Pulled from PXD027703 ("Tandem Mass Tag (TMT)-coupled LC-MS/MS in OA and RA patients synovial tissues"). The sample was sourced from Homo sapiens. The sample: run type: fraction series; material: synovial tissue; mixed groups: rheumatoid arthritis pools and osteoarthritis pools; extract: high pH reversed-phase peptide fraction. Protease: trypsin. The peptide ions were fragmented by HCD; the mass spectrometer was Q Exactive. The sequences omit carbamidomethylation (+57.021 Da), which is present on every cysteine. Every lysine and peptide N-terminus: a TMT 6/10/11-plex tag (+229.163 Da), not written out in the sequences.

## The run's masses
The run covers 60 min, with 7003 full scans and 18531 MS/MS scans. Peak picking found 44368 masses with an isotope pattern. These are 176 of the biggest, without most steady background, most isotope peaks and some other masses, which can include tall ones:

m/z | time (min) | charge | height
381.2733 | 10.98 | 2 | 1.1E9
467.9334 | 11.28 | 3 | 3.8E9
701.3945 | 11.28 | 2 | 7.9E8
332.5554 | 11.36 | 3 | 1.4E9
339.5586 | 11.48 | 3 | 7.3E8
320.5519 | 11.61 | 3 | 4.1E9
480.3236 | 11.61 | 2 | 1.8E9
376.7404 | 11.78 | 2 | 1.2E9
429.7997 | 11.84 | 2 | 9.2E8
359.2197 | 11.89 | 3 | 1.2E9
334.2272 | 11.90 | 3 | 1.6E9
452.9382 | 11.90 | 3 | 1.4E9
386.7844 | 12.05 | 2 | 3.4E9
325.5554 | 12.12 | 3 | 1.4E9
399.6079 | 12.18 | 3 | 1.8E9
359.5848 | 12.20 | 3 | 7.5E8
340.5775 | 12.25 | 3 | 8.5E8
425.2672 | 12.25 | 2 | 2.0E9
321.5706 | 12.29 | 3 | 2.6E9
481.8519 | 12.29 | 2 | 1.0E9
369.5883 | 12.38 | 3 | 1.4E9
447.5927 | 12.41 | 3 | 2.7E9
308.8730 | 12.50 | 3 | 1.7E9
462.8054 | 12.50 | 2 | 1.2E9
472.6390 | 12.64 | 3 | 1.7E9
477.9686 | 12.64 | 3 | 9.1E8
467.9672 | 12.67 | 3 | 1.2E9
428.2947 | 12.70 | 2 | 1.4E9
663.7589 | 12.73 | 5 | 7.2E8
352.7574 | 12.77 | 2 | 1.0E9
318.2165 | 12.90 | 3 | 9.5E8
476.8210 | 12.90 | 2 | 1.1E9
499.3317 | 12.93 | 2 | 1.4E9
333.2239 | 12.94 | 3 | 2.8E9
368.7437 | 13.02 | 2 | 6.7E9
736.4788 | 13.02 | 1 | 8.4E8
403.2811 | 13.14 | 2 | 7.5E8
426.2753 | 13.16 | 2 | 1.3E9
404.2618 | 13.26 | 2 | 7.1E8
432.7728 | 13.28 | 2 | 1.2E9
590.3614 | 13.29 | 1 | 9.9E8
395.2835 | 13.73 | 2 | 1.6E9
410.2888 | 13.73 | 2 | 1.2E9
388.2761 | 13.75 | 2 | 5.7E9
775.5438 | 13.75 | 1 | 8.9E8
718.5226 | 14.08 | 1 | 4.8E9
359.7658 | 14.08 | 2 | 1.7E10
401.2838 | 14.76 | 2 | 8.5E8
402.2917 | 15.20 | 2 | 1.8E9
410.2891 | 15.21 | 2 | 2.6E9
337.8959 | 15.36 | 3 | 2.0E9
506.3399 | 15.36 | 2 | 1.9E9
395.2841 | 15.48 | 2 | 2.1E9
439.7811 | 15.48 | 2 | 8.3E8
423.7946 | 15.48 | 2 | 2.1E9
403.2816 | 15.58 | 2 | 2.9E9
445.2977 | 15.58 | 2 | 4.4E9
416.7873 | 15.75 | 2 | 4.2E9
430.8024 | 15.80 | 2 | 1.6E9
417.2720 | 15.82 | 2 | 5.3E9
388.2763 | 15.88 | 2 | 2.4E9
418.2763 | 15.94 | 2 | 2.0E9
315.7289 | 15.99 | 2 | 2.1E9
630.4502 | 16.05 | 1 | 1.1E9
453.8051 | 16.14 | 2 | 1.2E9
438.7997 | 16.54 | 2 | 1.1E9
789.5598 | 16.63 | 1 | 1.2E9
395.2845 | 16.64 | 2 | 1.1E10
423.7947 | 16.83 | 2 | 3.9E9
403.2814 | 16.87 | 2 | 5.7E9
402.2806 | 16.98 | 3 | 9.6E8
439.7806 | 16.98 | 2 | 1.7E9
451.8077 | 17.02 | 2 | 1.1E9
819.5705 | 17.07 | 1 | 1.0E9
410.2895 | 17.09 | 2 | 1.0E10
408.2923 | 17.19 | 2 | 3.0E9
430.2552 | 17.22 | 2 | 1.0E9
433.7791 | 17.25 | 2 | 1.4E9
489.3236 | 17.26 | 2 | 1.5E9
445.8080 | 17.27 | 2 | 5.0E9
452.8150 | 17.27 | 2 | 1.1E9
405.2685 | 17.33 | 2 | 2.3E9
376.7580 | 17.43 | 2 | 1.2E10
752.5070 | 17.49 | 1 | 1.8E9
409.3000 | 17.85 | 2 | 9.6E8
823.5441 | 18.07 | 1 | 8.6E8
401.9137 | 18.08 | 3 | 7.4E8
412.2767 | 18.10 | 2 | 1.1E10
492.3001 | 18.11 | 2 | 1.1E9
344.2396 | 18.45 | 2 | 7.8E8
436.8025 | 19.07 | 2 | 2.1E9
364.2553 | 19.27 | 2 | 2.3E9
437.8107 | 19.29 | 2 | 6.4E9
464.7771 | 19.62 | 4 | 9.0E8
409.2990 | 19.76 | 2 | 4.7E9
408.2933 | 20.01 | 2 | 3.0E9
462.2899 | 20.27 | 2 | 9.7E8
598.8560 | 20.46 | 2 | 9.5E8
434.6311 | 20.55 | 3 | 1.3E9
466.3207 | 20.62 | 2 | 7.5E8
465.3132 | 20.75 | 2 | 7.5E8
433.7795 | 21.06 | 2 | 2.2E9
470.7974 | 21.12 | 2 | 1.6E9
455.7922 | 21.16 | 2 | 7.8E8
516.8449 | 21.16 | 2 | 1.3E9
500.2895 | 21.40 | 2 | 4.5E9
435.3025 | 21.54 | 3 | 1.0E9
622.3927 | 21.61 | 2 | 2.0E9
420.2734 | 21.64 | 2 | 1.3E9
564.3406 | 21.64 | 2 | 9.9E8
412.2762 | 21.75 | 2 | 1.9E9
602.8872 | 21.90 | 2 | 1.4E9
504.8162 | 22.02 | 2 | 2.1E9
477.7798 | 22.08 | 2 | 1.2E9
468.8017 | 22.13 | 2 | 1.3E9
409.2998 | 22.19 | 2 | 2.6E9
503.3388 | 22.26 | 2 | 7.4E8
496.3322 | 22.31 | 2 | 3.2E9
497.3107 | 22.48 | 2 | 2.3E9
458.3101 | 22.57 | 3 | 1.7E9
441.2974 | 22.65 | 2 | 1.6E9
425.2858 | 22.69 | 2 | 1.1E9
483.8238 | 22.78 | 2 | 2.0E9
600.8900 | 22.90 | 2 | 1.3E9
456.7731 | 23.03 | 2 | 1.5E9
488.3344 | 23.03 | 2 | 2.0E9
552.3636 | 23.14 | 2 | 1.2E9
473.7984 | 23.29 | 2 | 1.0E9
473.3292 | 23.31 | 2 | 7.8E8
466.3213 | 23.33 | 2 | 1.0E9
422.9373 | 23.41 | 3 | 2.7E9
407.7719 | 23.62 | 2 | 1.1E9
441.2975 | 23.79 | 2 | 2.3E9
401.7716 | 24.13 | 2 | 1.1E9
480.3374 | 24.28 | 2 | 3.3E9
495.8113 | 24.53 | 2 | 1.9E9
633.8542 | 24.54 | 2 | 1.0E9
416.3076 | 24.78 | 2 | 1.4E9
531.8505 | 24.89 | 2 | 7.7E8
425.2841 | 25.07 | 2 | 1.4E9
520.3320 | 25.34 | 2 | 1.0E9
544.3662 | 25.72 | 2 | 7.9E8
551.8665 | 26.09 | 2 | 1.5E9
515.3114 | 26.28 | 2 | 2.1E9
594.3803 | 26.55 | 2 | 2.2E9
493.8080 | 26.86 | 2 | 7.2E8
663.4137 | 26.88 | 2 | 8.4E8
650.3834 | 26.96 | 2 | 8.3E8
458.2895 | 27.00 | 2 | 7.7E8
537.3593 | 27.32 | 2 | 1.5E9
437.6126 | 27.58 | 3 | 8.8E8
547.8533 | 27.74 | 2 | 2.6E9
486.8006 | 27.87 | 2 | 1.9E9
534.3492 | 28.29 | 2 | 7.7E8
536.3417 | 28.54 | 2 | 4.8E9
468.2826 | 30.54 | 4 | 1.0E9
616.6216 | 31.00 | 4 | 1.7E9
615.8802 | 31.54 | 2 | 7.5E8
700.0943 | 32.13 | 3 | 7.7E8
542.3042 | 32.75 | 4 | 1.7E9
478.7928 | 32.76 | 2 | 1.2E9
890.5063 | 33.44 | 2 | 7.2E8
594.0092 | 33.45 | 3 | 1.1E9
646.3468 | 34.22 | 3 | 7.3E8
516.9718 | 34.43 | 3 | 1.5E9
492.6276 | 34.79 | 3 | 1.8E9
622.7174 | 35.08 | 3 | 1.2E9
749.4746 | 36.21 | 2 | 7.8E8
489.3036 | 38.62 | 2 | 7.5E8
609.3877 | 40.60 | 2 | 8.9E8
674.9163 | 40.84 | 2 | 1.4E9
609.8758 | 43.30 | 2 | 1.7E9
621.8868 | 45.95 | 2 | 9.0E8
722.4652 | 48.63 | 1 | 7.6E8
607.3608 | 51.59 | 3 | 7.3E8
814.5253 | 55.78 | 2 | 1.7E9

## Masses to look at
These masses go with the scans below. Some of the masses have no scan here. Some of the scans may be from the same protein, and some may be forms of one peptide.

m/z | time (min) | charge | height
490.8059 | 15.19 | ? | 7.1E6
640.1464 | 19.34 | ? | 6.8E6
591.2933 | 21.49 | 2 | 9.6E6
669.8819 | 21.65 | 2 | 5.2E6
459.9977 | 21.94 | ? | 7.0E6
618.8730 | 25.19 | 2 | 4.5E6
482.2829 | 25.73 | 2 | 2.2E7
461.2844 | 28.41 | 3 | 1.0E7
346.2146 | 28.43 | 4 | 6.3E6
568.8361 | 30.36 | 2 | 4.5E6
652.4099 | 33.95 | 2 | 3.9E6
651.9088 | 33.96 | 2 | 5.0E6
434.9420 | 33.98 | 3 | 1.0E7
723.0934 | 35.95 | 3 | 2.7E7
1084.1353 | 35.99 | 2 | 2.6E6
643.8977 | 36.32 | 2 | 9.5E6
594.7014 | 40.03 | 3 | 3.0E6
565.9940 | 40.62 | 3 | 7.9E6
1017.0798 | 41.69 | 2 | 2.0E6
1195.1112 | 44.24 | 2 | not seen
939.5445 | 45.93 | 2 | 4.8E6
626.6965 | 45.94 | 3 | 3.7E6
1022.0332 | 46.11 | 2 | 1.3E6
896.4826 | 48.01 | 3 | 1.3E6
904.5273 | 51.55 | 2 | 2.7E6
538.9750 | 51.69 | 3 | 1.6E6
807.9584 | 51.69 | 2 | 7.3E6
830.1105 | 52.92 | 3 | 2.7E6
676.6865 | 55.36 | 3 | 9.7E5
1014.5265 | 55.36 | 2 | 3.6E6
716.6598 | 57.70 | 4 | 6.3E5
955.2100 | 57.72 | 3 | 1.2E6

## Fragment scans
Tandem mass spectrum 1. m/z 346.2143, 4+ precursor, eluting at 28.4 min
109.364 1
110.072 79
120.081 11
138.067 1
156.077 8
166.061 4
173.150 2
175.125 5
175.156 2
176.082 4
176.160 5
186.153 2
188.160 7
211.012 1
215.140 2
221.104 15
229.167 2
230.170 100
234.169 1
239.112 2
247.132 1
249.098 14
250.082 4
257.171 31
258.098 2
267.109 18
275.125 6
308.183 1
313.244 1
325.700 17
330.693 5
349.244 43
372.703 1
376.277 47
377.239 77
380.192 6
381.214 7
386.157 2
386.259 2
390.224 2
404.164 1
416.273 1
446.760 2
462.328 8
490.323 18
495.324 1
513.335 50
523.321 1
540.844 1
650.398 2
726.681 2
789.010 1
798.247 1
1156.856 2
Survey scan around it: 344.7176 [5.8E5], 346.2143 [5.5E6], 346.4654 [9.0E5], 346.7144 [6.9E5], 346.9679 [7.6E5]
Call: FLLEHHK [secure]
Protein: DCN1-like protein 1 (DCUN1D1, Q96GG9)
Marked peaks: [(230.170, "tag ion"), (110.072, "imm H"), (377.239, "b1"), (513.335, "y2"), (376.277, "y1"), (349.244, "a1"), (257.171, "y2(2+)"), (490.323, "b2"), (267.109, "internal EH"), (325.700, "y3(2+)"), (249.098, "internal EH-H2O"), (120.081, "imm F"), (462.328, "a2"), (381.214, "y4-H2O(2+)"), (275.125, "internal HH"), (380.192, "internal LEH"), (239.112, "internal EH-CO"), (390.224, "y4(2+)"), (446.760, "y5(2+)"), (650.398, "y3"), (495.324, "y2-H2O"), (247.132, "internal HH-CO")]

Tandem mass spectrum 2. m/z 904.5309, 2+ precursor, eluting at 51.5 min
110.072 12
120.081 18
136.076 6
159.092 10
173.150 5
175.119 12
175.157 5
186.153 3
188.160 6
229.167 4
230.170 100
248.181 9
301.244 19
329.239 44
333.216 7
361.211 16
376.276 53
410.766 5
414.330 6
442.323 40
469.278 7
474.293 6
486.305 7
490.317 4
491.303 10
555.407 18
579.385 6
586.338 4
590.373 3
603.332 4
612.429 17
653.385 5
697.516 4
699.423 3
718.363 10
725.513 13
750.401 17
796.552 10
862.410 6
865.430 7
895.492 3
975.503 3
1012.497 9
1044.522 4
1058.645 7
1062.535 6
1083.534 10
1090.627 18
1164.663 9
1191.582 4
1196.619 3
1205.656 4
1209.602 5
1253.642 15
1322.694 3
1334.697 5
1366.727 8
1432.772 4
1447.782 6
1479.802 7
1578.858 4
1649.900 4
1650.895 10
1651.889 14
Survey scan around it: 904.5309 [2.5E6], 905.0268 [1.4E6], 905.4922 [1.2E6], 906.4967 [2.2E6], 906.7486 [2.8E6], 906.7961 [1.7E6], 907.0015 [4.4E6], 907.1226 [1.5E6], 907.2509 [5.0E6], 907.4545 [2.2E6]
Call: VIIGLAFDCVDK [probable]
Protein: Nidogen-1 (NID1, P14543)
Marked peaks: [(230.170, "tag ion"), (376.276, "y1"), (329.239, "b1"), (442.323, "b2"), (301.244, "a1"), (120.081, "imm F"), (555.407, "b3"), (612.429, "b4"), (750.401, "y4"), (1253.642, "y9"), (725.513, "b5"), (796.552, "b6"), (1083.534, "y7"), (491.303, "y2"), (1012.497, "y6"), (1366.727, "y10"), (865.430, "y5"), (1479.802, "y11"), (1058.645, "b8"), (414.330, "a2"), (697.516, "a5"), (1432.772, "b11"), (1196.619, "y8"), (590.373, "y3")]

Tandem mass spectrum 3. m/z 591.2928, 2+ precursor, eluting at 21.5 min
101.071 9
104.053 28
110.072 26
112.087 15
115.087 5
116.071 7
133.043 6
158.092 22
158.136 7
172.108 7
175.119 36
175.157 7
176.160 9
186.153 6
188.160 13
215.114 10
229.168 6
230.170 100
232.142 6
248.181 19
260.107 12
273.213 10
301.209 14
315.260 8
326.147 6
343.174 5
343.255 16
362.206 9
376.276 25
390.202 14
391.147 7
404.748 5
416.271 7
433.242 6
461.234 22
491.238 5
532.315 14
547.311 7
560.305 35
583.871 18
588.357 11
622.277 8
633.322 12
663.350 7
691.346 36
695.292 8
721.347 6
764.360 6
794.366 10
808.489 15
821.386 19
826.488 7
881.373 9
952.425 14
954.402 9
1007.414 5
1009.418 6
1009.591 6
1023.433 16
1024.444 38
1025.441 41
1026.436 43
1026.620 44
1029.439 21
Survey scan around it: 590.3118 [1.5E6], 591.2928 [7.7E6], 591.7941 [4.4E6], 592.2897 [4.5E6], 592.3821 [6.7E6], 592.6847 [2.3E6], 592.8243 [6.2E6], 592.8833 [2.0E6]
Call: ACVMMQGR [secure]
Protein: Purine nucleoside phosphorylase (PNP, P00491)
Marked peaks: [(230.170, "tag ion"), (175.119, "y1"), (691.346, "b4"), (560.305, "b3"), (104.053, "imm M"), (158.092, "y1-NH3"), (461.234, "b2"), (112.087, "imm R-NH3"), (301.209, "b1"), (532.315, "a3"), (215.114, "y2-NH3"), (273.213, "a1"), (101.071, "imm Q"), (881.373, "y7"), (622.277, "y5"), (391.147, "internal CVM"), (663.350, "a4"), (133.043, "imm C(cam)"), (721.347, "y6"), (232.142, "y2"), (433.242, "a2"), (491.238, "y4"), (343.174, "y3-NH3")]

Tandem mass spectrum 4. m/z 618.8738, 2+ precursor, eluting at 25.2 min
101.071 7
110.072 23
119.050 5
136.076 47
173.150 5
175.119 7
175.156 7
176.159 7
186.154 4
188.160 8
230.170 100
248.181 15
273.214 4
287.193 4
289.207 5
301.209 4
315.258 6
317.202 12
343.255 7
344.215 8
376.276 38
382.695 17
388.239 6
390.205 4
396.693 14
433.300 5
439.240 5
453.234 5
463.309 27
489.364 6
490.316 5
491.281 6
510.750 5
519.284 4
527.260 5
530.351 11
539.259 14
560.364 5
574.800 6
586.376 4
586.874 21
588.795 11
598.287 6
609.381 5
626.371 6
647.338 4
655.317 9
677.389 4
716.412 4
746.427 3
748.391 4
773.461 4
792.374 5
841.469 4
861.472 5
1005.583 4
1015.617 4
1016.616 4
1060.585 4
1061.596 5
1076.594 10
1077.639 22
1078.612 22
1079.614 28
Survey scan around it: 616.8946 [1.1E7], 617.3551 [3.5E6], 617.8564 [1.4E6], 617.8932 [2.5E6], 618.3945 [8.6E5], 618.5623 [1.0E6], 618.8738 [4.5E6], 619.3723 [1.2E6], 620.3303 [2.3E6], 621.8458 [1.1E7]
Call: SAMQTLK [probable]
Protein: Integrin alpha-4 (ITGA4, P13612)
Marked peaks: [(230.170, "tag ion"), (376.276, "y1"), (317.202, "b1"), (101.071, "imm Q"), (388.239, "b2"), (489.364, "y2"), (491.281, "a3"), (289.207, "a1"), (861.472, "b6"), (519.284, "b3"), (748.391, "b5"), (647.338, "b4")]

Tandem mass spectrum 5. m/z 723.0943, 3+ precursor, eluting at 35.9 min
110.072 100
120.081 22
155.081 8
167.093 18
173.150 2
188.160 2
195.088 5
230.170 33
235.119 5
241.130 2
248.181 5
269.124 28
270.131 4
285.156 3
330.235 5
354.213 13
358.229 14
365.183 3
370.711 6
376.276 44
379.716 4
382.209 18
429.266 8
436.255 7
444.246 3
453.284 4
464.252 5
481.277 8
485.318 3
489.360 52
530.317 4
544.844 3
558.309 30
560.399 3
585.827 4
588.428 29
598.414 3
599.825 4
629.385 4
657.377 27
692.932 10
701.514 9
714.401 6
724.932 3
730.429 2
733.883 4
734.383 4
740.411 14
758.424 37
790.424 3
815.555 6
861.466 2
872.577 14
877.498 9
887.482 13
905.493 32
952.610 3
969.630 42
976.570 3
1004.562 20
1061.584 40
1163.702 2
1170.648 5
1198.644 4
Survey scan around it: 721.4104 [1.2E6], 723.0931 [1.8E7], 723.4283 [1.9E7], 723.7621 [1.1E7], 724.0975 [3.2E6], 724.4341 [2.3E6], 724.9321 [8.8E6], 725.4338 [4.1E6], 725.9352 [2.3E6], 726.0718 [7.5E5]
Call: QAEVTFVGHPGNLVIK [secure]
Protein: Nidogen-1 (NID1, P14543)
Marked peaks: [(110.072, "imm H"), (489.360, "y2"), (376.276, "y1"), (969.630, "y7"), (1061.584, "b8"), (758.424, "b5"), (230.170, "tag ion"), (905.493, "b6"), (558.309, "b3"), (588.428, "y3"), (269.124, "internal PGN"), (657.377, "b4"), (120.081, "imm F"), (1004.562, "b7"), (167.093, "internal GH-CO"), (382.209, "internal PGNL"), (358.229, "b1"), (872.577, "y6"), (740.411, "b5-H2O"), (887.482, "b6-H2O"), (701.514, "y4"), (877.498, "a6"), (429.266, "b2"), (481.277, "internal PGNLV"), (155.081, "internal PG"), (815.555, "y5"), (195.088, "internal GH"), (235.119, "internal HP"), (1170.648, "a9"), (330.235, "a1"), (734.383, "b12(2+) iso1"), (599.825, "b9(2+)"), (1198.644, "b9"), (733.883, "b12(2+)"), (530.317, "a3"), (629.385, "a4"), (976.570, "a7"), (952.610, "y7-NH3"), (285.156, "internal GNL"), (790.424, "b13(2+)"), (485.318, "y7(2+)"), (730.429, "a5"), (1163.702, "y9")]

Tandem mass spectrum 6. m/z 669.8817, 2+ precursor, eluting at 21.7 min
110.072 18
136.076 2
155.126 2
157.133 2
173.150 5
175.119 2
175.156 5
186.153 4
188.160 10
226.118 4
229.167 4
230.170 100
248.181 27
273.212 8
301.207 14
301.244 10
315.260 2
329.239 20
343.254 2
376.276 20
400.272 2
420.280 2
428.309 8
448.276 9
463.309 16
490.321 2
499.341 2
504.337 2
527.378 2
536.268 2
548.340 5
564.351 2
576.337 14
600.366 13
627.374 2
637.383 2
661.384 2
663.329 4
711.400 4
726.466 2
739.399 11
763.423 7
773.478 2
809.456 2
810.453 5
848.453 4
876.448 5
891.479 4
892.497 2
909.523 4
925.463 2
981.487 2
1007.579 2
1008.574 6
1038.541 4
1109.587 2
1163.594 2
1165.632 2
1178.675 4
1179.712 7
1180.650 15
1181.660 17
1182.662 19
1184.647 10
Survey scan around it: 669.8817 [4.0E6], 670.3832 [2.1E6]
Call: AFQYHSK [secure]
Protein: Plasminogen (PLG, P00747) (or a close relative)
Marked peaks: [(230.170, "tag ion"), (376.276, "y1"), (110.072, "imm H"), (463.309, "y2"), (301.207, "b1"), (576.337, "b3"), (600.366, "y3"), (739.399, "b4"), (448.276, "b2"), (273.212, "a1"), (763.423, "y4"), (548.340, "a3"), (876.448, "b5"), (711.400, "a4"), (1038.541, "y6"), (891.479, "y5"), (420.280, "a2"), (136.076, "imm Y")]

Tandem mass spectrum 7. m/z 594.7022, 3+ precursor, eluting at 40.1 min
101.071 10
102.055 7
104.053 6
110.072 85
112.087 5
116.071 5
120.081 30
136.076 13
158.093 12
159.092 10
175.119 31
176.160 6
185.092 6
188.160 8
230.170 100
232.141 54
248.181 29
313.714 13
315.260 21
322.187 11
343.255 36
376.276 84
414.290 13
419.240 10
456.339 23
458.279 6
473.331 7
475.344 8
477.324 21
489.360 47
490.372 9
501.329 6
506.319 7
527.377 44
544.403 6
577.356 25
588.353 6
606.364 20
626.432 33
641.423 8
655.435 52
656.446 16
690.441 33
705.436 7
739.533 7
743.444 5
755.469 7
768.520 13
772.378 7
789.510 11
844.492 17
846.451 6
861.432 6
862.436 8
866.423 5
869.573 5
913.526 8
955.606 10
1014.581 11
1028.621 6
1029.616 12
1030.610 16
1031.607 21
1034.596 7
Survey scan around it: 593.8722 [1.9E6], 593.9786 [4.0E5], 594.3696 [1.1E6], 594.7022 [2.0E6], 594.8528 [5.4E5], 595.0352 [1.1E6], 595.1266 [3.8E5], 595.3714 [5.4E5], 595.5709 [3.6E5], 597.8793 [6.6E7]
Call: ILAQITGTEHLK [secure]
Protein: PDZ and LIM domain protein 5 (PDLIM5, Q96HC4)
Marked peaks: [(230.170, "tag ion"), (110.072, "imm H"), (376.276, "y1"), (655.435, "b4"), (489.360, "y2"), (527.377, "b3"), (343.255, "b1"), (456.339, "b2"), (315.260, "a1"), (313.714, "y3(2+)"), (768.520, "b5"), (1014.581, "y7"), (101.071, "imm Q"), (913.526, "y6"), (755.469, "y4"), (102.055, "imm E"), (869.573, "b6")]

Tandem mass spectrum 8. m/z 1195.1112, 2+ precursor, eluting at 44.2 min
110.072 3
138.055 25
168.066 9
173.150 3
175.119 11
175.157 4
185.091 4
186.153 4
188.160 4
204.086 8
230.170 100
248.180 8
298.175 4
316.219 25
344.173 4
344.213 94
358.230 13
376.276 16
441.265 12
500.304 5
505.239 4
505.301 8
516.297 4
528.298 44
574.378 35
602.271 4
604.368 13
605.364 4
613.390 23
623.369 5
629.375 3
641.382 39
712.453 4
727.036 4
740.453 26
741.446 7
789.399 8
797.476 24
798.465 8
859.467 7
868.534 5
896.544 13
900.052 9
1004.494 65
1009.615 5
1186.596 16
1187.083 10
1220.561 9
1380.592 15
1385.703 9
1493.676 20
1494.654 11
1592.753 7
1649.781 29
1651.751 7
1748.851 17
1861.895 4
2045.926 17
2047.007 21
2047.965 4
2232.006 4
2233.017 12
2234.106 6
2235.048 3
Call: NPSIVGVLCTDSQGLNLGCR [secure]
Protein: Ragulator complex protein LAMTOR5 (LAMTOR5, O43504)
Marked peaks: [(230.170, "tag ion"), (344.213, "b1"), (1004.494, "y9"), (528.298, "b3"), (641.382, "b4"), (1649.781, "y15"), (740.453, "b5"), (316.219, "a1"), (797.476, "b6"), (613.390, "a4"), (1493.676, "y13"), (1748.851, "y16"), (1186.596, "parent-NH3(2+)"), (1380.592, "y12"), (896.544, "b7"), (441.265, "b2"), (175.119, "y1"), (1385.703, "b11"), (1220.561, "y11"), (789.399, "y7"), (1592.753, "y14"), (623.369, "b4-H2O"), (500.304, "a3"), (1009.615, "b8"), (1861.895, "y17"), (185.091, "internal PS"), (298.175, "internal PSI"), (602.271, "y5-NH3"), (712.453, "a5")]

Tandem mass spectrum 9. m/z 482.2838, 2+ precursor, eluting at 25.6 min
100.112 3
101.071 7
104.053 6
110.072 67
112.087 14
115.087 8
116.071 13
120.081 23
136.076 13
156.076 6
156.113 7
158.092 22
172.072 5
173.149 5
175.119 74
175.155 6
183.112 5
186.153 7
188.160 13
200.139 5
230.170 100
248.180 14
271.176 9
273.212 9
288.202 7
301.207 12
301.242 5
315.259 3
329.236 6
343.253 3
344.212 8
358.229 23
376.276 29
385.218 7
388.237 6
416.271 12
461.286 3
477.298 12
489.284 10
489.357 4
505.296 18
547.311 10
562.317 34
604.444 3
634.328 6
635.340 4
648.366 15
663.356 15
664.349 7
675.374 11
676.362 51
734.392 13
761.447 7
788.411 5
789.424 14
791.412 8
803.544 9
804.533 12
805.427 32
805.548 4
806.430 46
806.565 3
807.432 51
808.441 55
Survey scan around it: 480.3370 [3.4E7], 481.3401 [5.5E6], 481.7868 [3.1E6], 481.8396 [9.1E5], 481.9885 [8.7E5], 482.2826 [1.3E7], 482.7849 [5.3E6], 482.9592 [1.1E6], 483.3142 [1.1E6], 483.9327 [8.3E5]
Call: AGFGNLR [secure]
Protein: Eukaryotic translation initiation factor 2A (EIF2A, Q9BY44) (or a close relative)
Marked peaks: [(230.170, "tag ion"), (175.119, "y1"), (676.362, "b5"), (562.317, "b4"), (120.081, "imm F"), (358.229, "b2"), (158.092, "y1-NH3"), (505.296, "b3"), (663.356, "y6"), (648.366, "a5"), (112.087, "imm R-NH3"), (301.207, "b1"), (477.298, "a3"), (273.212, "a1"), (271.176, "y2-NH3"), (385.218, "y3-NH3"), (288.202, "y2")]

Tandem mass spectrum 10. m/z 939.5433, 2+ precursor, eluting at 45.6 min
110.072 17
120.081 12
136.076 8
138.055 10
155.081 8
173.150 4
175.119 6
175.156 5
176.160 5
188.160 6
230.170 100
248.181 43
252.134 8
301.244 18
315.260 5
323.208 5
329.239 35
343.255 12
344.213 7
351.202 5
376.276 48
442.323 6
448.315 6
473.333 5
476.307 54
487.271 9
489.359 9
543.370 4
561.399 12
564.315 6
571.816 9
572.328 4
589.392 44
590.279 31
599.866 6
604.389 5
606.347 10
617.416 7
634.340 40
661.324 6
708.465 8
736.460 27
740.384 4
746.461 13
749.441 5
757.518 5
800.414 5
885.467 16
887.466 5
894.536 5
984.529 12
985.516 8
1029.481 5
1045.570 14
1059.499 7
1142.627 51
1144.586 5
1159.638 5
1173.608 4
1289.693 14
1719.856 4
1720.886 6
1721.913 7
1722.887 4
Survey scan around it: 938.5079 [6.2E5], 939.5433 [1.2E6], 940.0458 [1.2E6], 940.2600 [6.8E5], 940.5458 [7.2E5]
Call: VFIFPPSDEQLK [secure]
Protein: Immunoglobulin kappa light chain (P0DOX7) (or a close relative)
Marked peaks: [(230.170, "tag ion"), (476.307, "b2"), (1142.627, "y8"), (376.276, "y1"), (589.392, "b3"), (329.239, "b1"), (736.460, "b4"), (301.244, "a1"), (1045.570, "y7"), (1289.693, "y9"), (746.461, "y4"), (561.399, "a3"), (120.081, "imm F"), (489.359, "y2"), (571.816, "y8(2+)"), (708.465, "a4"), (617.416, "y3"), (448.315, "a2")]

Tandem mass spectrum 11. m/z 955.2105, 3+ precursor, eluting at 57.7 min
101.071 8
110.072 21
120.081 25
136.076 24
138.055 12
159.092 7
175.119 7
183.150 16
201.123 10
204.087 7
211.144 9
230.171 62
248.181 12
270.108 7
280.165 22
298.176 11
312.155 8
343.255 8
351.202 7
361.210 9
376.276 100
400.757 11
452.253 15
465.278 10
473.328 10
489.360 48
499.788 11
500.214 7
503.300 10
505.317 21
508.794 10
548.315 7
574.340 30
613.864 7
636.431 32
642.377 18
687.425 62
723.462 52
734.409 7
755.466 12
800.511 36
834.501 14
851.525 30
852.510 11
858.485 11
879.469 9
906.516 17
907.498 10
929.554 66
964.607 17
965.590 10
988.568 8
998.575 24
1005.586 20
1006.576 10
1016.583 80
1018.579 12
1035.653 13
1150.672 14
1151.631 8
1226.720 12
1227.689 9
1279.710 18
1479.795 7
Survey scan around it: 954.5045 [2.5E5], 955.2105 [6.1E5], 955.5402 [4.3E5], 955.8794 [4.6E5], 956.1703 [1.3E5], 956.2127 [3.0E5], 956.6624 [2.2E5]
Call: TATALLESPLSATVEDALQSFLK [secure]
Protein: Regulator of microtubule dynamics protein 3 (RMDN3, Q96TC7)
Marked peaks: [(376.276, "y1"), (1016.583, "b8"), (929.554, "b7"), (687.425, "b5"), (230.171, "tag ion"), (723.462, "y4"), (489.360, "y2"), (800.511, "b6"), (636.431, "y3"), (851.525, "y5"), (574.340, "b4"), (120.081, "imm F"), (998.575, "b8-H2O"), (280.165, "internal SPL-H2O"), (1279.710, "y9"), (964.607, "y6"), (183.150, "internal PL-CO"), (1150.672, "y8"), (834.501, "y5-NH3"), (1035.653, "y7"), (1226.720, "b10"), (298.176, "internal SPL"), (503.300, "b3"), (201.123, "internal LS"), (211.144, "internal PL"), (101.071, "imm Q")]

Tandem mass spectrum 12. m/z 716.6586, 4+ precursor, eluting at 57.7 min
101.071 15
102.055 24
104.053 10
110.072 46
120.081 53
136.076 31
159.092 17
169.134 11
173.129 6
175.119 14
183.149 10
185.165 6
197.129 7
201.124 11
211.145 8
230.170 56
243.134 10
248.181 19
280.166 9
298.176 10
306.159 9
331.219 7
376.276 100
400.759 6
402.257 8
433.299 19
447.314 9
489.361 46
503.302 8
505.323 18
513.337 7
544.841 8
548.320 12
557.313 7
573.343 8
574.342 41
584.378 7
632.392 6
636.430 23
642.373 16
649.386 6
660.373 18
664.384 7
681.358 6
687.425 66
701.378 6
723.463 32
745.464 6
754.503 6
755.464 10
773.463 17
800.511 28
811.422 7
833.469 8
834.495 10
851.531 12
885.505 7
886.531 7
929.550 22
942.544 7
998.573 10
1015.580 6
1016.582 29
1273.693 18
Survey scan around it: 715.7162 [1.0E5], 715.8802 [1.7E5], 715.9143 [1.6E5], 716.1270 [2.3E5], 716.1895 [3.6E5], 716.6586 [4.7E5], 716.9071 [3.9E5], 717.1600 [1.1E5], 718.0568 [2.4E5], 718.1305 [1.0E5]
Same neutral mass as scan 11, in a different charge state and at about the same time. The peaks in common include that scan's b5, b6, b7, b8, y1, y2, y3 and y4.
Call: TATALLESPLSATVEDALQSFLK [secure]
Protein: Regulator of microtubule dynamics protein 3 (RMDN3, Q96TC7)
Marked peaks: [(376.276, "y1"), (687.425, "b5"), (230.170, "tag ion"), (120.081, "imm F"), (489.361, "y2"), (574.342, "b4"), (723.463, "y4"), (1016.582, "b8"), (800.511, "b6"), (102.055, "imm E"), (636.430, "y3"), (929.550, "b7"), (101.071, "imm Q"), (201.124, "internal LS"), (243.134, "internal LE"), (183.149, "internal PL-CO"), (998.573, "b8-H2O"), (298.176, "internal SPL"), (834.495, "y5-NH3"), (280.166, "internal SPL-H2O"), (211.145, "internal PL"), (503.302, "b3"), (402.257, "b2"), (331.219, "b1"), (173.129, "internal LS-CO")]

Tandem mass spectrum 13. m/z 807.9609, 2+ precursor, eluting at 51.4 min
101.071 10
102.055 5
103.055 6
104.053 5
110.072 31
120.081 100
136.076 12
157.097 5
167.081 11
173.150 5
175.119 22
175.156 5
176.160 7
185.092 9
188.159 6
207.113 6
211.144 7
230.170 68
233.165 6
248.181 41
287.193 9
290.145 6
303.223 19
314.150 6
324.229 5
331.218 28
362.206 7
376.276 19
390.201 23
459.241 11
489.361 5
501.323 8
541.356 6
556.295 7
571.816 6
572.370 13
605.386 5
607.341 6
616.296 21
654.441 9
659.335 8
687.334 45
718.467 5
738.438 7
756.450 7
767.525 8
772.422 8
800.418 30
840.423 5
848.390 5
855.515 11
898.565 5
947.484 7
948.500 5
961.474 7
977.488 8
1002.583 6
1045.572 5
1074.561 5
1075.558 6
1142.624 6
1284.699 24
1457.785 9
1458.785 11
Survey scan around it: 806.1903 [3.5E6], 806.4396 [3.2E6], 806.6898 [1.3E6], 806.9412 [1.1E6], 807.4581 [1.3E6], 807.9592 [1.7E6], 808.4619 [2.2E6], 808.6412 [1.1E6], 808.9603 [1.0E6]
Call: TPLLLMLGQEDR [secure]
Protein: Acylamino-acid-releasing enzyme (APEH, P13798)
Marked peaks: [(230.170, "tag ion"), (331.218, "b1"), (1284.699, "y11"), (175.119, "y1"), (303.223, "a1"), (101.071, "imm Q"), (654.441, "b4"), (767.525, "b5"), (961.474, "y8"), (541.356, "b3"), (290.145, "y2"), (1075.558, "y9 iso1"), (1074.561, "y9"), (102.055, "imm E"), (104.053, "imm M"), (848.390, "y7"), (898.565, "b6")]

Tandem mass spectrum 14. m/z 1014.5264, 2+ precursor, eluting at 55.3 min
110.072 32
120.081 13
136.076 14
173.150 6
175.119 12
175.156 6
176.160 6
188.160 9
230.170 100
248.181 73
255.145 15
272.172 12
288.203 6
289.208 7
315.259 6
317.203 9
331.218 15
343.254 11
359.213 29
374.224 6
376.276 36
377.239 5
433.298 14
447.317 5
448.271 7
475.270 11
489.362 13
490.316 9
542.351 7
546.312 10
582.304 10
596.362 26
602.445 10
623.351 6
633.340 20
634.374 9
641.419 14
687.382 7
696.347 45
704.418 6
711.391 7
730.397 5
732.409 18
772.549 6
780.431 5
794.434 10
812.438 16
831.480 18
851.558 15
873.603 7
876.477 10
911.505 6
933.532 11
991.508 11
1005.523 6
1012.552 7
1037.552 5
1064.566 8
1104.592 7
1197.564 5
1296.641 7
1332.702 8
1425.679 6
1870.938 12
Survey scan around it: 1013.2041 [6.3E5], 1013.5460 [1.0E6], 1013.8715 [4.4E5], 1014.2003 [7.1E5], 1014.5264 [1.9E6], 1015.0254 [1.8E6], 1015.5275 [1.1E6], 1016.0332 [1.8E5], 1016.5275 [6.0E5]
Call: SGTASVVCLLN[Deamidated]NFYPR [secure]
Protein: Immunoglobulin kappa light chain (P0DOX7) (or a close relative)
Marked peaks: [(230.170, "tag ion"), (696.347, "y5"), (633.340, "b5"), (831.480, "b7"), (732.409, "b6"), (255.145, "y2-NH3"), (136.076, "imm Y"), (120.081, "imm F"), (175.119, "y1"), (272.172, "y2"), (991.508, "b8"), (475.270, "b3"), (582.304, "y4"), (546.312, "b4"), (317.203, "b1"), (1332.702, "b11"), (1296.641, "y10"), (1104.592, "b9"), (289.208, "a1"), (1005.523, "parent-H2O(2+)"), (704.418, "a6"), (374.224, "b2"), (1197.564, "y9")]

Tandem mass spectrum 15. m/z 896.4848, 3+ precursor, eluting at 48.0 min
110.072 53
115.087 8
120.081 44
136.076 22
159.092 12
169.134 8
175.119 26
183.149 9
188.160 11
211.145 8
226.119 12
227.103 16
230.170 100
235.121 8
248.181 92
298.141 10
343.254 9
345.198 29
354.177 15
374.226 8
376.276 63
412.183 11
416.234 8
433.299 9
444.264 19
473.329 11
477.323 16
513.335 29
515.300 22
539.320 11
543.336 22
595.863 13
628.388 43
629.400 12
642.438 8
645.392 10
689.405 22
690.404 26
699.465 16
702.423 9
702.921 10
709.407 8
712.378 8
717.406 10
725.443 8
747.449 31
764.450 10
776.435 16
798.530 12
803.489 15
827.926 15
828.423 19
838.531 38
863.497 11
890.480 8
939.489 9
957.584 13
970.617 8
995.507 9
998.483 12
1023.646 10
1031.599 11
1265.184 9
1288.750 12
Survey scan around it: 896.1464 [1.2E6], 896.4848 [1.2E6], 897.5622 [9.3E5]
Call: unidentified

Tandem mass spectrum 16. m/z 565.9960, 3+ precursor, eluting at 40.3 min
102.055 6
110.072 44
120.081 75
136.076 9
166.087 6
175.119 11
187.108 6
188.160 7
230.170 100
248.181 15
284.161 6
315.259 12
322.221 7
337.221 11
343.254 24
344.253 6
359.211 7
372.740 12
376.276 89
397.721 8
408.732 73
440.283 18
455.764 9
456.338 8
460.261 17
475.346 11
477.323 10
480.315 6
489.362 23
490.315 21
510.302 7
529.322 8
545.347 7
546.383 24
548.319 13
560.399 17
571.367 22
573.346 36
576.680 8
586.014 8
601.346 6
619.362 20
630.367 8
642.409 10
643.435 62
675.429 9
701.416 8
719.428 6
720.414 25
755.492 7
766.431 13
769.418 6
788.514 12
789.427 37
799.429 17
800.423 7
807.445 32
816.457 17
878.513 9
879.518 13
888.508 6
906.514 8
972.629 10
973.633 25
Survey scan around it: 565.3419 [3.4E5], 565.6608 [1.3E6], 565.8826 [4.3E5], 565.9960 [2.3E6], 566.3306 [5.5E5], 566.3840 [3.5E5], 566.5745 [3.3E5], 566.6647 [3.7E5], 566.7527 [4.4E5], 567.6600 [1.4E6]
Call: ETLFSVM[Oxidation]PGLK [secure]
Protein: Inter-alpha-trypsin inhibitor heavy chain H4 (ITIH4, Q14624)
Marked peaks: [(230.170, "tag ion"), (376.276, "y1"), (120.081, "imm F"), (643.435, "y4"), (789.427, "b5-H2O"), (573.346, "b3"), (807.445, "b5"), (720.414, "b4"), (546.383, "y3"), (489.362, "y2"), (460.261, "b2"), (878.513, "a6"), (906.514, "b6"), (322.221, "y4(2+)"), (359.211, "b1"), (545.347, "a3"), (102.055, "imm E"), (888.508, "b6-H2O")]

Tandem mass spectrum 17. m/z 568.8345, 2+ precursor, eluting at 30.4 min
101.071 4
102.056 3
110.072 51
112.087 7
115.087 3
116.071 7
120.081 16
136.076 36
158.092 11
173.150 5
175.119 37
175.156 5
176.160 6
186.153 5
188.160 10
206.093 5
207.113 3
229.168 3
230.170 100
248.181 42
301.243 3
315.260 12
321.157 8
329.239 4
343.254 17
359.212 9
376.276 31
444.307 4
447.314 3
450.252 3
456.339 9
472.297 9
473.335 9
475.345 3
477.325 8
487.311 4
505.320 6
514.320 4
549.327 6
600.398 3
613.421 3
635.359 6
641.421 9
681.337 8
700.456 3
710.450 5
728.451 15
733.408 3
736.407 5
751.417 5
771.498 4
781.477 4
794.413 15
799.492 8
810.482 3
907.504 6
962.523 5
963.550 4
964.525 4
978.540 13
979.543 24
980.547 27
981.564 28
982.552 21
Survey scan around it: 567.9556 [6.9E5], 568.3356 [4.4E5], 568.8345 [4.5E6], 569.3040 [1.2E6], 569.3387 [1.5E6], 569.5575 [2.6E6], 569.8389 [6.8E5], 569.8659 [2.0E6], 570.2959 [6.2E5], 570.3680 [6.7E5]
Call: LLNASAYR [secure]
Protein: ARF GTPase-activating protein GIT1 (GIT1, Q9Y2X7)
Marked peaks: [(230.170, "tag ion"), (175.119, "y1"), (136.076, "imm Y"), (343.254, "b1"), (794.413, "y7"), (728.451, "b5"), (315.260, "a1"), (158.092, "y1-NH3"), (641.421, "b4"), (456.339, "b2"), (321.157, "y2-NH3"), (799.492, "b6"), (681.337, "y6"), (112.087, "imm R-NH3"), (781.477, "b6-H2O"), (771.498, "a6"), (700.456, "a5"), (613.421, "a4")]

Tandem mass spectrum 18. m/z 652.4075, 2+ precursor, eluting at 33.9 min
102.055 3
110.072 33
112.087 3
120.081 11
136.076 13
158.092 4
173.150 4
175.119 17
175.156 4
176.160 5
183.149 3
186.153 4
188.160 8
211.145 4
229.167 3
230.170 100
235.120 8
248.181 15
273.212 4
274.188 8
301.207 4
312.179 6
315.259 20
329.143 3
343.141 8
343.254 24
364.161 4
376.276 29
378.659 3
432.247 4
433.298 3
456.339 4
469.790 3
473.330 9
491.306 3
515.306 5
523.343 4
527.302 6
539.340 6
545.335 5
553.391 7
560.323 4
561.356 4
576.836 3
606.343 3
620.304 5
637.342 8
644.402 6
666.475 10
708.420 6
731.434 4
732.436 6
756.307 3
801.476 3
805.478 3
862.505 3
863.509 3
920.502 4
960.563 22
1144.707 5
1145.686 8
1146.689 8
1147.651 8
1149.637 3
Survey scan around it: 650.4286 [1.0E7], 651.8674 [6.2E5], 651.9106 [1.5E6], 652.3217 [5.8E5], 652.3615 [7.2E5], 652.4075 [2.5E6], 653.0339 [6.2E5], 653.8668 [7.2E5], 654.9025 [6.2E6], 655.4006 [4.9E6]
Call: LPLLPHEVR picked at isotope +1 [secure]
Protein: ATPase GET3 (GET3, O43681)
Marked peaks: [(230.170, "tag ion"), (110.072, "imm H"), (343.254, "b1"), (960.563, "y8"), (315.259, "a1"), (175.119, "y1"), (666.475, "b4"), (274.188, "y2"), (637.342, "y5"), (553.391, "b3"), (158.092, "y1-NH3"), (364.161, "internal PHE"), (112.087, "imm R-NH3"), (863.509, "y7"), (102.055, "imm E")]

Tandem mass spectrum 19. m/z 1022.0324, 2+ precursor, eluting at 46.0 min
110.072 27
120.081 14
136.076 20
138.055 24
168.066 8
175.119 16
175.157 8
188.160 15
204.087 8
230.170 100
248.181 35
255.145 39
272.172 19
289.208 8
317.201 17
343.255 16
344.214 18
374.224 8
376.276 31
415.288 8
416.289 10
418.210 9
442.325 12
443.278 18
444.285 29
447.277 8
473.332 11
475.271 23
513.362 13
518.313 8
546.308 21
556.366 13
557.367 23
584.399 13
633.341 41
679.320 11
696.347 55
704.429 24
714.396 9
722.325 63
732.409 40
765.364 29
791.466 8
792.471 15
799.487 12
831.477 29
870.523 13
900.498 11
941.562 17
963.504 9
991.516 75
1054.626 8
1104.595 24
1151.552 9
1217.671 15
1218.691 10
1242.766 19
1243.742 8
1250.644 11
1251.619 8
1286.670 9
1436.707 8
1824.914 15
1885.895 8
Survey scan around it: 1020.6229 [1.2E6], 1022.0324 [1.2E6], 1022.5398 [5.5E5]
Call: unknown

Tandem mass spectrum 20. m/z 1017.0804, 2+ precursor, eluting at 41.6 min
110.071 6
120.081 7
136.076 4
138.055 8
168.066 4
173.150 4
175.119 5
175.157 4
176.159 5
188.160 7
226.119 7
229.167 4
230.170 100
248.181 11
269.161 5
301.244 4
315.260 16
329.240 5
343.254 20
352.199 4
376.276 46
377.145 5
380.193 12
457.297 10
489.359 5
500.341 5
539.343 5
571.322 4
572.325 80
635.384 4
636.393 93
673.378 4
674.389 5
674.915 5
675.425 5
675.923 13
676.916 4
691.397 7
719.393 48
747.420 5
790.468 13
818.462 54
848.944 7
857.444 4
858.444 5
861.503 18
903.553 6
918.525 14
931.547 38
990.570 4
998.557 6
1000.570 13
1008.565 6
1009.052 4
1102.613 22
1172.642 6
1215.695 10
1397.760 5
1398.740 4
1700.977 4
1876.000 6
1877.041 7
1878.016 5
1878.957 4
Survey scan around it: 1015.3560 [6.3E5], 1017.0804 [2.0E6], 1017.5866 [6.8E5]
Call: INDFVLSPGPQPYK [secure]
Protein: Eukaryotic translation initiation factor 2A (EIF2A, Q9BY44)
Marked peaks: [(230.170, "tag ion"), (636.393, "y3"), (572.325, "b3"), (818.462, "b5"), (719.393, "b4"), (376.276, "y1"), (931.547, "b6"), (1102.613, "y8"), (343.254, "b1"), (861.503, "y5"), (315.260, "a1"), (918.525, "y6"), (790.468, "a5"), (1000.570, "b7-H2O"), (380.193, "internal PGPQ"), (457.297, "b2"), (1215.695, "y9"), (226.119, "internal PQ"), (691.397, "a4"), (120.081, "imm F"), (998.557, "y7-NH3"), (1008.565, "parent-NH3(2+)"), (903.553, "a6"), (1172.642, "b9"), (539.343, "y2"), (1397.760, "b11"), (377.145, "internal NDF"), (747.420, "y4-NH3"), (136.076, "imm Y")]

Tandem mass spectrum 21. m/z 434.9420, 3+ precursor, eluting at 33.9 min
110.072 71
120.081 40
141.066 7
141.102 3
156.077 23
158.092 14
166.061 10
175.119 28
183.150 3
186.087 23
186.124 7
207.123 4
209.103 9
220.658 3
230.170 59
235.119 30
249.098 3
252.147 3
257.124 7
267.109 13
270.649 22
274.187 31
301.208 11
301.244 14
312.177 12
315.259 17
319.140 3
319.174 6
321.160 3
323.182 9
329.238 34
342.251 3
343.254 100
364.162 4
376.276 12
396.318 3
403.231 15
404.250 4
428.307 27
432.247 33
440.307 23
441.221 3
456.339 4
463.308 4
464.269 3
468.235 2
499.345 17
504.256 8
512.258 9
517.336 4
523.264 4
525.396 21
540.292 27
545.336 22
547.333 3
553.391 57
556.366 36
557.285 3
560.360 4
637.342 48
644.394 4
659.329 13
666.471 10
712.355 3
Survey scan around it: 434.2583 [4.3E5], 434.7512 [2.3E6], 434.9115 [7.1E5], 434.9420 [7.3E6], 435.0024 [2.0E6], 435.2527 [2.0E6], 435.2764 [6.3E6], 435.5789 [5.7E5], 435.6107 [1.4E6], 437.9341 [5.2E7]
Call: LPLLPHEVR [secure]
Protein: ATPase GET3 (GET3, O43681)
Marked peaks: [(343.254, "b1"), (110.072, "imm H"), (230.170, "tag ion"), (553.391, "b3"), (637.342, "y5"), (274.187, "y2"), (235.119, "internal PH"), (175.119, "y1"), (540.292, "y4"), (440.307, "b2"), (270.649, "y4(2+)"), (525.396, "a3"), (315.259, "a1"), (403.231, "y3"), (158.092, "y1-NH3"), (267.109, "internal HE"), (666.471, "b4"), (319.174, "y5(2+)"), (364.162, "internal PHE"), (523.264, "y4-NH3"), (207.123, "internal PH-CO"), (249.098, "internal HE-H2O")]

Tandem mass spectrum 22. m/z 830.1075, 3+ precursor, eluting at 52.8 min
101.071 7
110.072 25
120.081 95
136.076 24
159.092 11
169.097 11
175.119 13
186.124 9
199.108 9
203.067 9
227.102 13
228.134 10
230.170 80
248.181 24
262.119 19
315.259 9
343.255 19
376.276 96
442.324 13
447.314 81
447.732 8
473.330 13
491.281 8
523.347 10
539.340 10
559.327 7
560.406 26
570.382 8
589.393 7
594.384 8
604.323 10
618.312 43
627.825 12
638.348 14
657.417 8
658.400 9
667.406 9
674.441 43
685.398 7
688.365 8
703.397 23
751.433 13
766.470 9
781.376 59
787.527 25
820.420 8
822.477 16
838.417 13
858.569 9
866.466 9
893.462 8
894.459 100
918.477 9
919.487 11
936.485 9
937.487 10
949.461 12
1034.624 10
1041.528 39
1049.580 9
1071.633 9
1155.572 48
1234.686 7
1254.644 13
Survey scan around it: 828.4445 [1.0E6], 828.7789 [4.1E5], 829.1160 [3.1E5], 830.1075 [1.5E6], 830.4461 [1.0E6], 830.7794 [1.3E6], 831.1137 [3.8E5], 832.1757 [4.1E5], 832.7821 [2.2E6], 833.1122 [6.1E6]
Call: ICDYLFNVSDSSALNLAK [secure]
Protein: Double-stranded RNA-specific adenosine deaminase (ADAR, P55265)
Marked peaks: [(894.459, "b5"), (376.276, "y1"), (120.081, "imm F"), (447.314, "y2"), (230.170, "tag ion"), (781.376, "b4"), (1155.572, "b7"), (674.441, "y4"), (618.312, "b3"), (1041.528, "b6"), (787.527, "y5"), (136.076, "imm Y"), (262.119, "internal FN"), (343.255, "b1"), (1254.644, "b8"), (228.134, "internal LN"), (858.569, "y6"), (203.067, "internal SD"), (866.466, "a5"), (315.259, "a1"), (657.417, "y4-NH3"), (1234.686, "y10")]

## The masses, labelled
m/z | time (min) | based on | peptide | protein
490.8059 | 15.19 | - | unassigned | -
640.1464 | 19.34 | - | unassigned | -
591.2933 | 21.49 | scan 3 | ACVMMQGR | PNP
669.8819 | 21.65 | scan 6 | AFQYHSK | PLG (or a close relative)
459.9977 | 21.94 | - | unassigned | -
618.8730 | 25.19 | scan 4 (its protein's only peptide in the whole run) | SAMQTLK | ITGA4 (rests on one peptide)
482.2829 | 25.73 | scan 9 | AGFGNLR | EIF2A (or a close relative)
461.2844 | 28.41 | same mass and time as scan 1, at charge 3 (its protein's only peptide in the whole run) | FLLEHHK | DCUN1D1 (rests on one peptide)
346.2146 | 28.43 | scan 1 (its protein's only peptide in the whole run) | FLLEHHK | DCUN1D1 (rests on one peptide)
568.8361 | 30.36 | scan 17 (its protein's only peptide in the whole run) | LLNASAYR | GIT1 (rests on one peptide)
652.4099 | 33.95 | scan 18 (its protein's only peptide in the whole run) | LPLLPHEVR picked at isotope +1 | GET3 (rests on one peptide)
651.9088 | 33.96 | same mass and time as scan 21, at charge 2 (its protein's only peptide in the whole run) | LPLLPHEVR | GET3 (rests on one peptide)
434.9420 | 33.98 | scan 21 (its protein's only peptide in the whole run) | LPLLPHEVR | GET3 (rests on one peptide)
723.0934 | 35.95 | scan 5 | QAEVTFVGHPGNLVIK | NID1
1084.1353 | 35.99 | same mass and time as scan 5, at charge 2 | QAEVTFVGHPGNLVIK | NID1
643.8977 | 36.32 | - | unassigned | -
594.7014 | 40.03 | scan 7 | ILAQITGTEHLK | PDLIM5
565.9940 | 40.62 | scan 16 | ETLFSVM[Oxidation]PGLK | ITIH4
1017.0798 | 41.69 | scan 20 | INDFVLSPGPQPYK | EIF2A
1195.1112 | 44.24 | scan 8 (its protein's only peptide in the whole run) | NPSIVGVLCTDSQGLNLGCR | LAMTOR5 (rests on one peptide)
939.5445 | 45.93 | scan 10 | VFIFPPSDEQLK | Immunoglobulin kappa light chain (P0DOX7) (or a close relative)
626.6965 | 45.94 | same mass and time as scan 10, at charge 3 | VFIFPPSDEQLK | Immunoglobulin kappa light chain (P0DOX7) (or a close relative)
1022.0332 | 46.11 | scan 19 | unassigned | -
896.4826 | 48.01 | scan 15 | unassigned | -
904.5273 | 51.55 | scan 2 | VIIGLAFDCVDK | NID1
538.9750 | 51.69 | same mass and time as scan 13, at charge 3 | TPLLLMLGQEDR | APEH
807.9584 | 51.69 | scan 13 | TPLLLMLGQEDR | APEH
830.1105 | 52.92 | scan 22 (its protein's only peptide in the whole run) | ICDYLFNVSDSSALNLAK | ADAR (rests on one peptide)
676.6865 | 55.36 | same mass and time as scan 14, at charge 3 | SGTASVVCLLN[Deamidated]NFYPR | Immunoglobulin kappa light chain (P0DOX7) (or a close relative)
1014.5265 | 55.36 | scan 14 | SGTASVVCLLN[Deamidated]NFYPR | Immunoglobulin kappa light chain (P0DOX7) (or a close relative)
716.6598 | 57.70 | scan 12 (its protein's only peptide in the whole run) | TATALLESPLSATVEDALQSFLK | RMDN3 (rests on one peptide)
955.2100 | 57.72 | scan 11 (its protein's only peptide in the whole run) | TATALLESPLSATVEDALQSFLK | RMDN3 (rests on one peptide)

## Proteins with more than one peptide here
- Scans 2 and 5: 2 peptides of Nidogen-1 (NID1, P14543). These scans cover residues 519-534 and 979-990 of its 1247 residues.
- Scans 9 and 20: 2 peptides of Eukaryotic translation initiation factor 2A (EIF2A, Q9BY44). These scans cover residues 170-183 and 332-338 of its 585 residues. 1 of the peptides could also come from a close relative.
- Scans 10 and 14: 2 peptides of Immunoglobulin kappa light chain (P0DOX7). These scans cover residues 115-142 of its 214 residues. Each could also come from a close relative.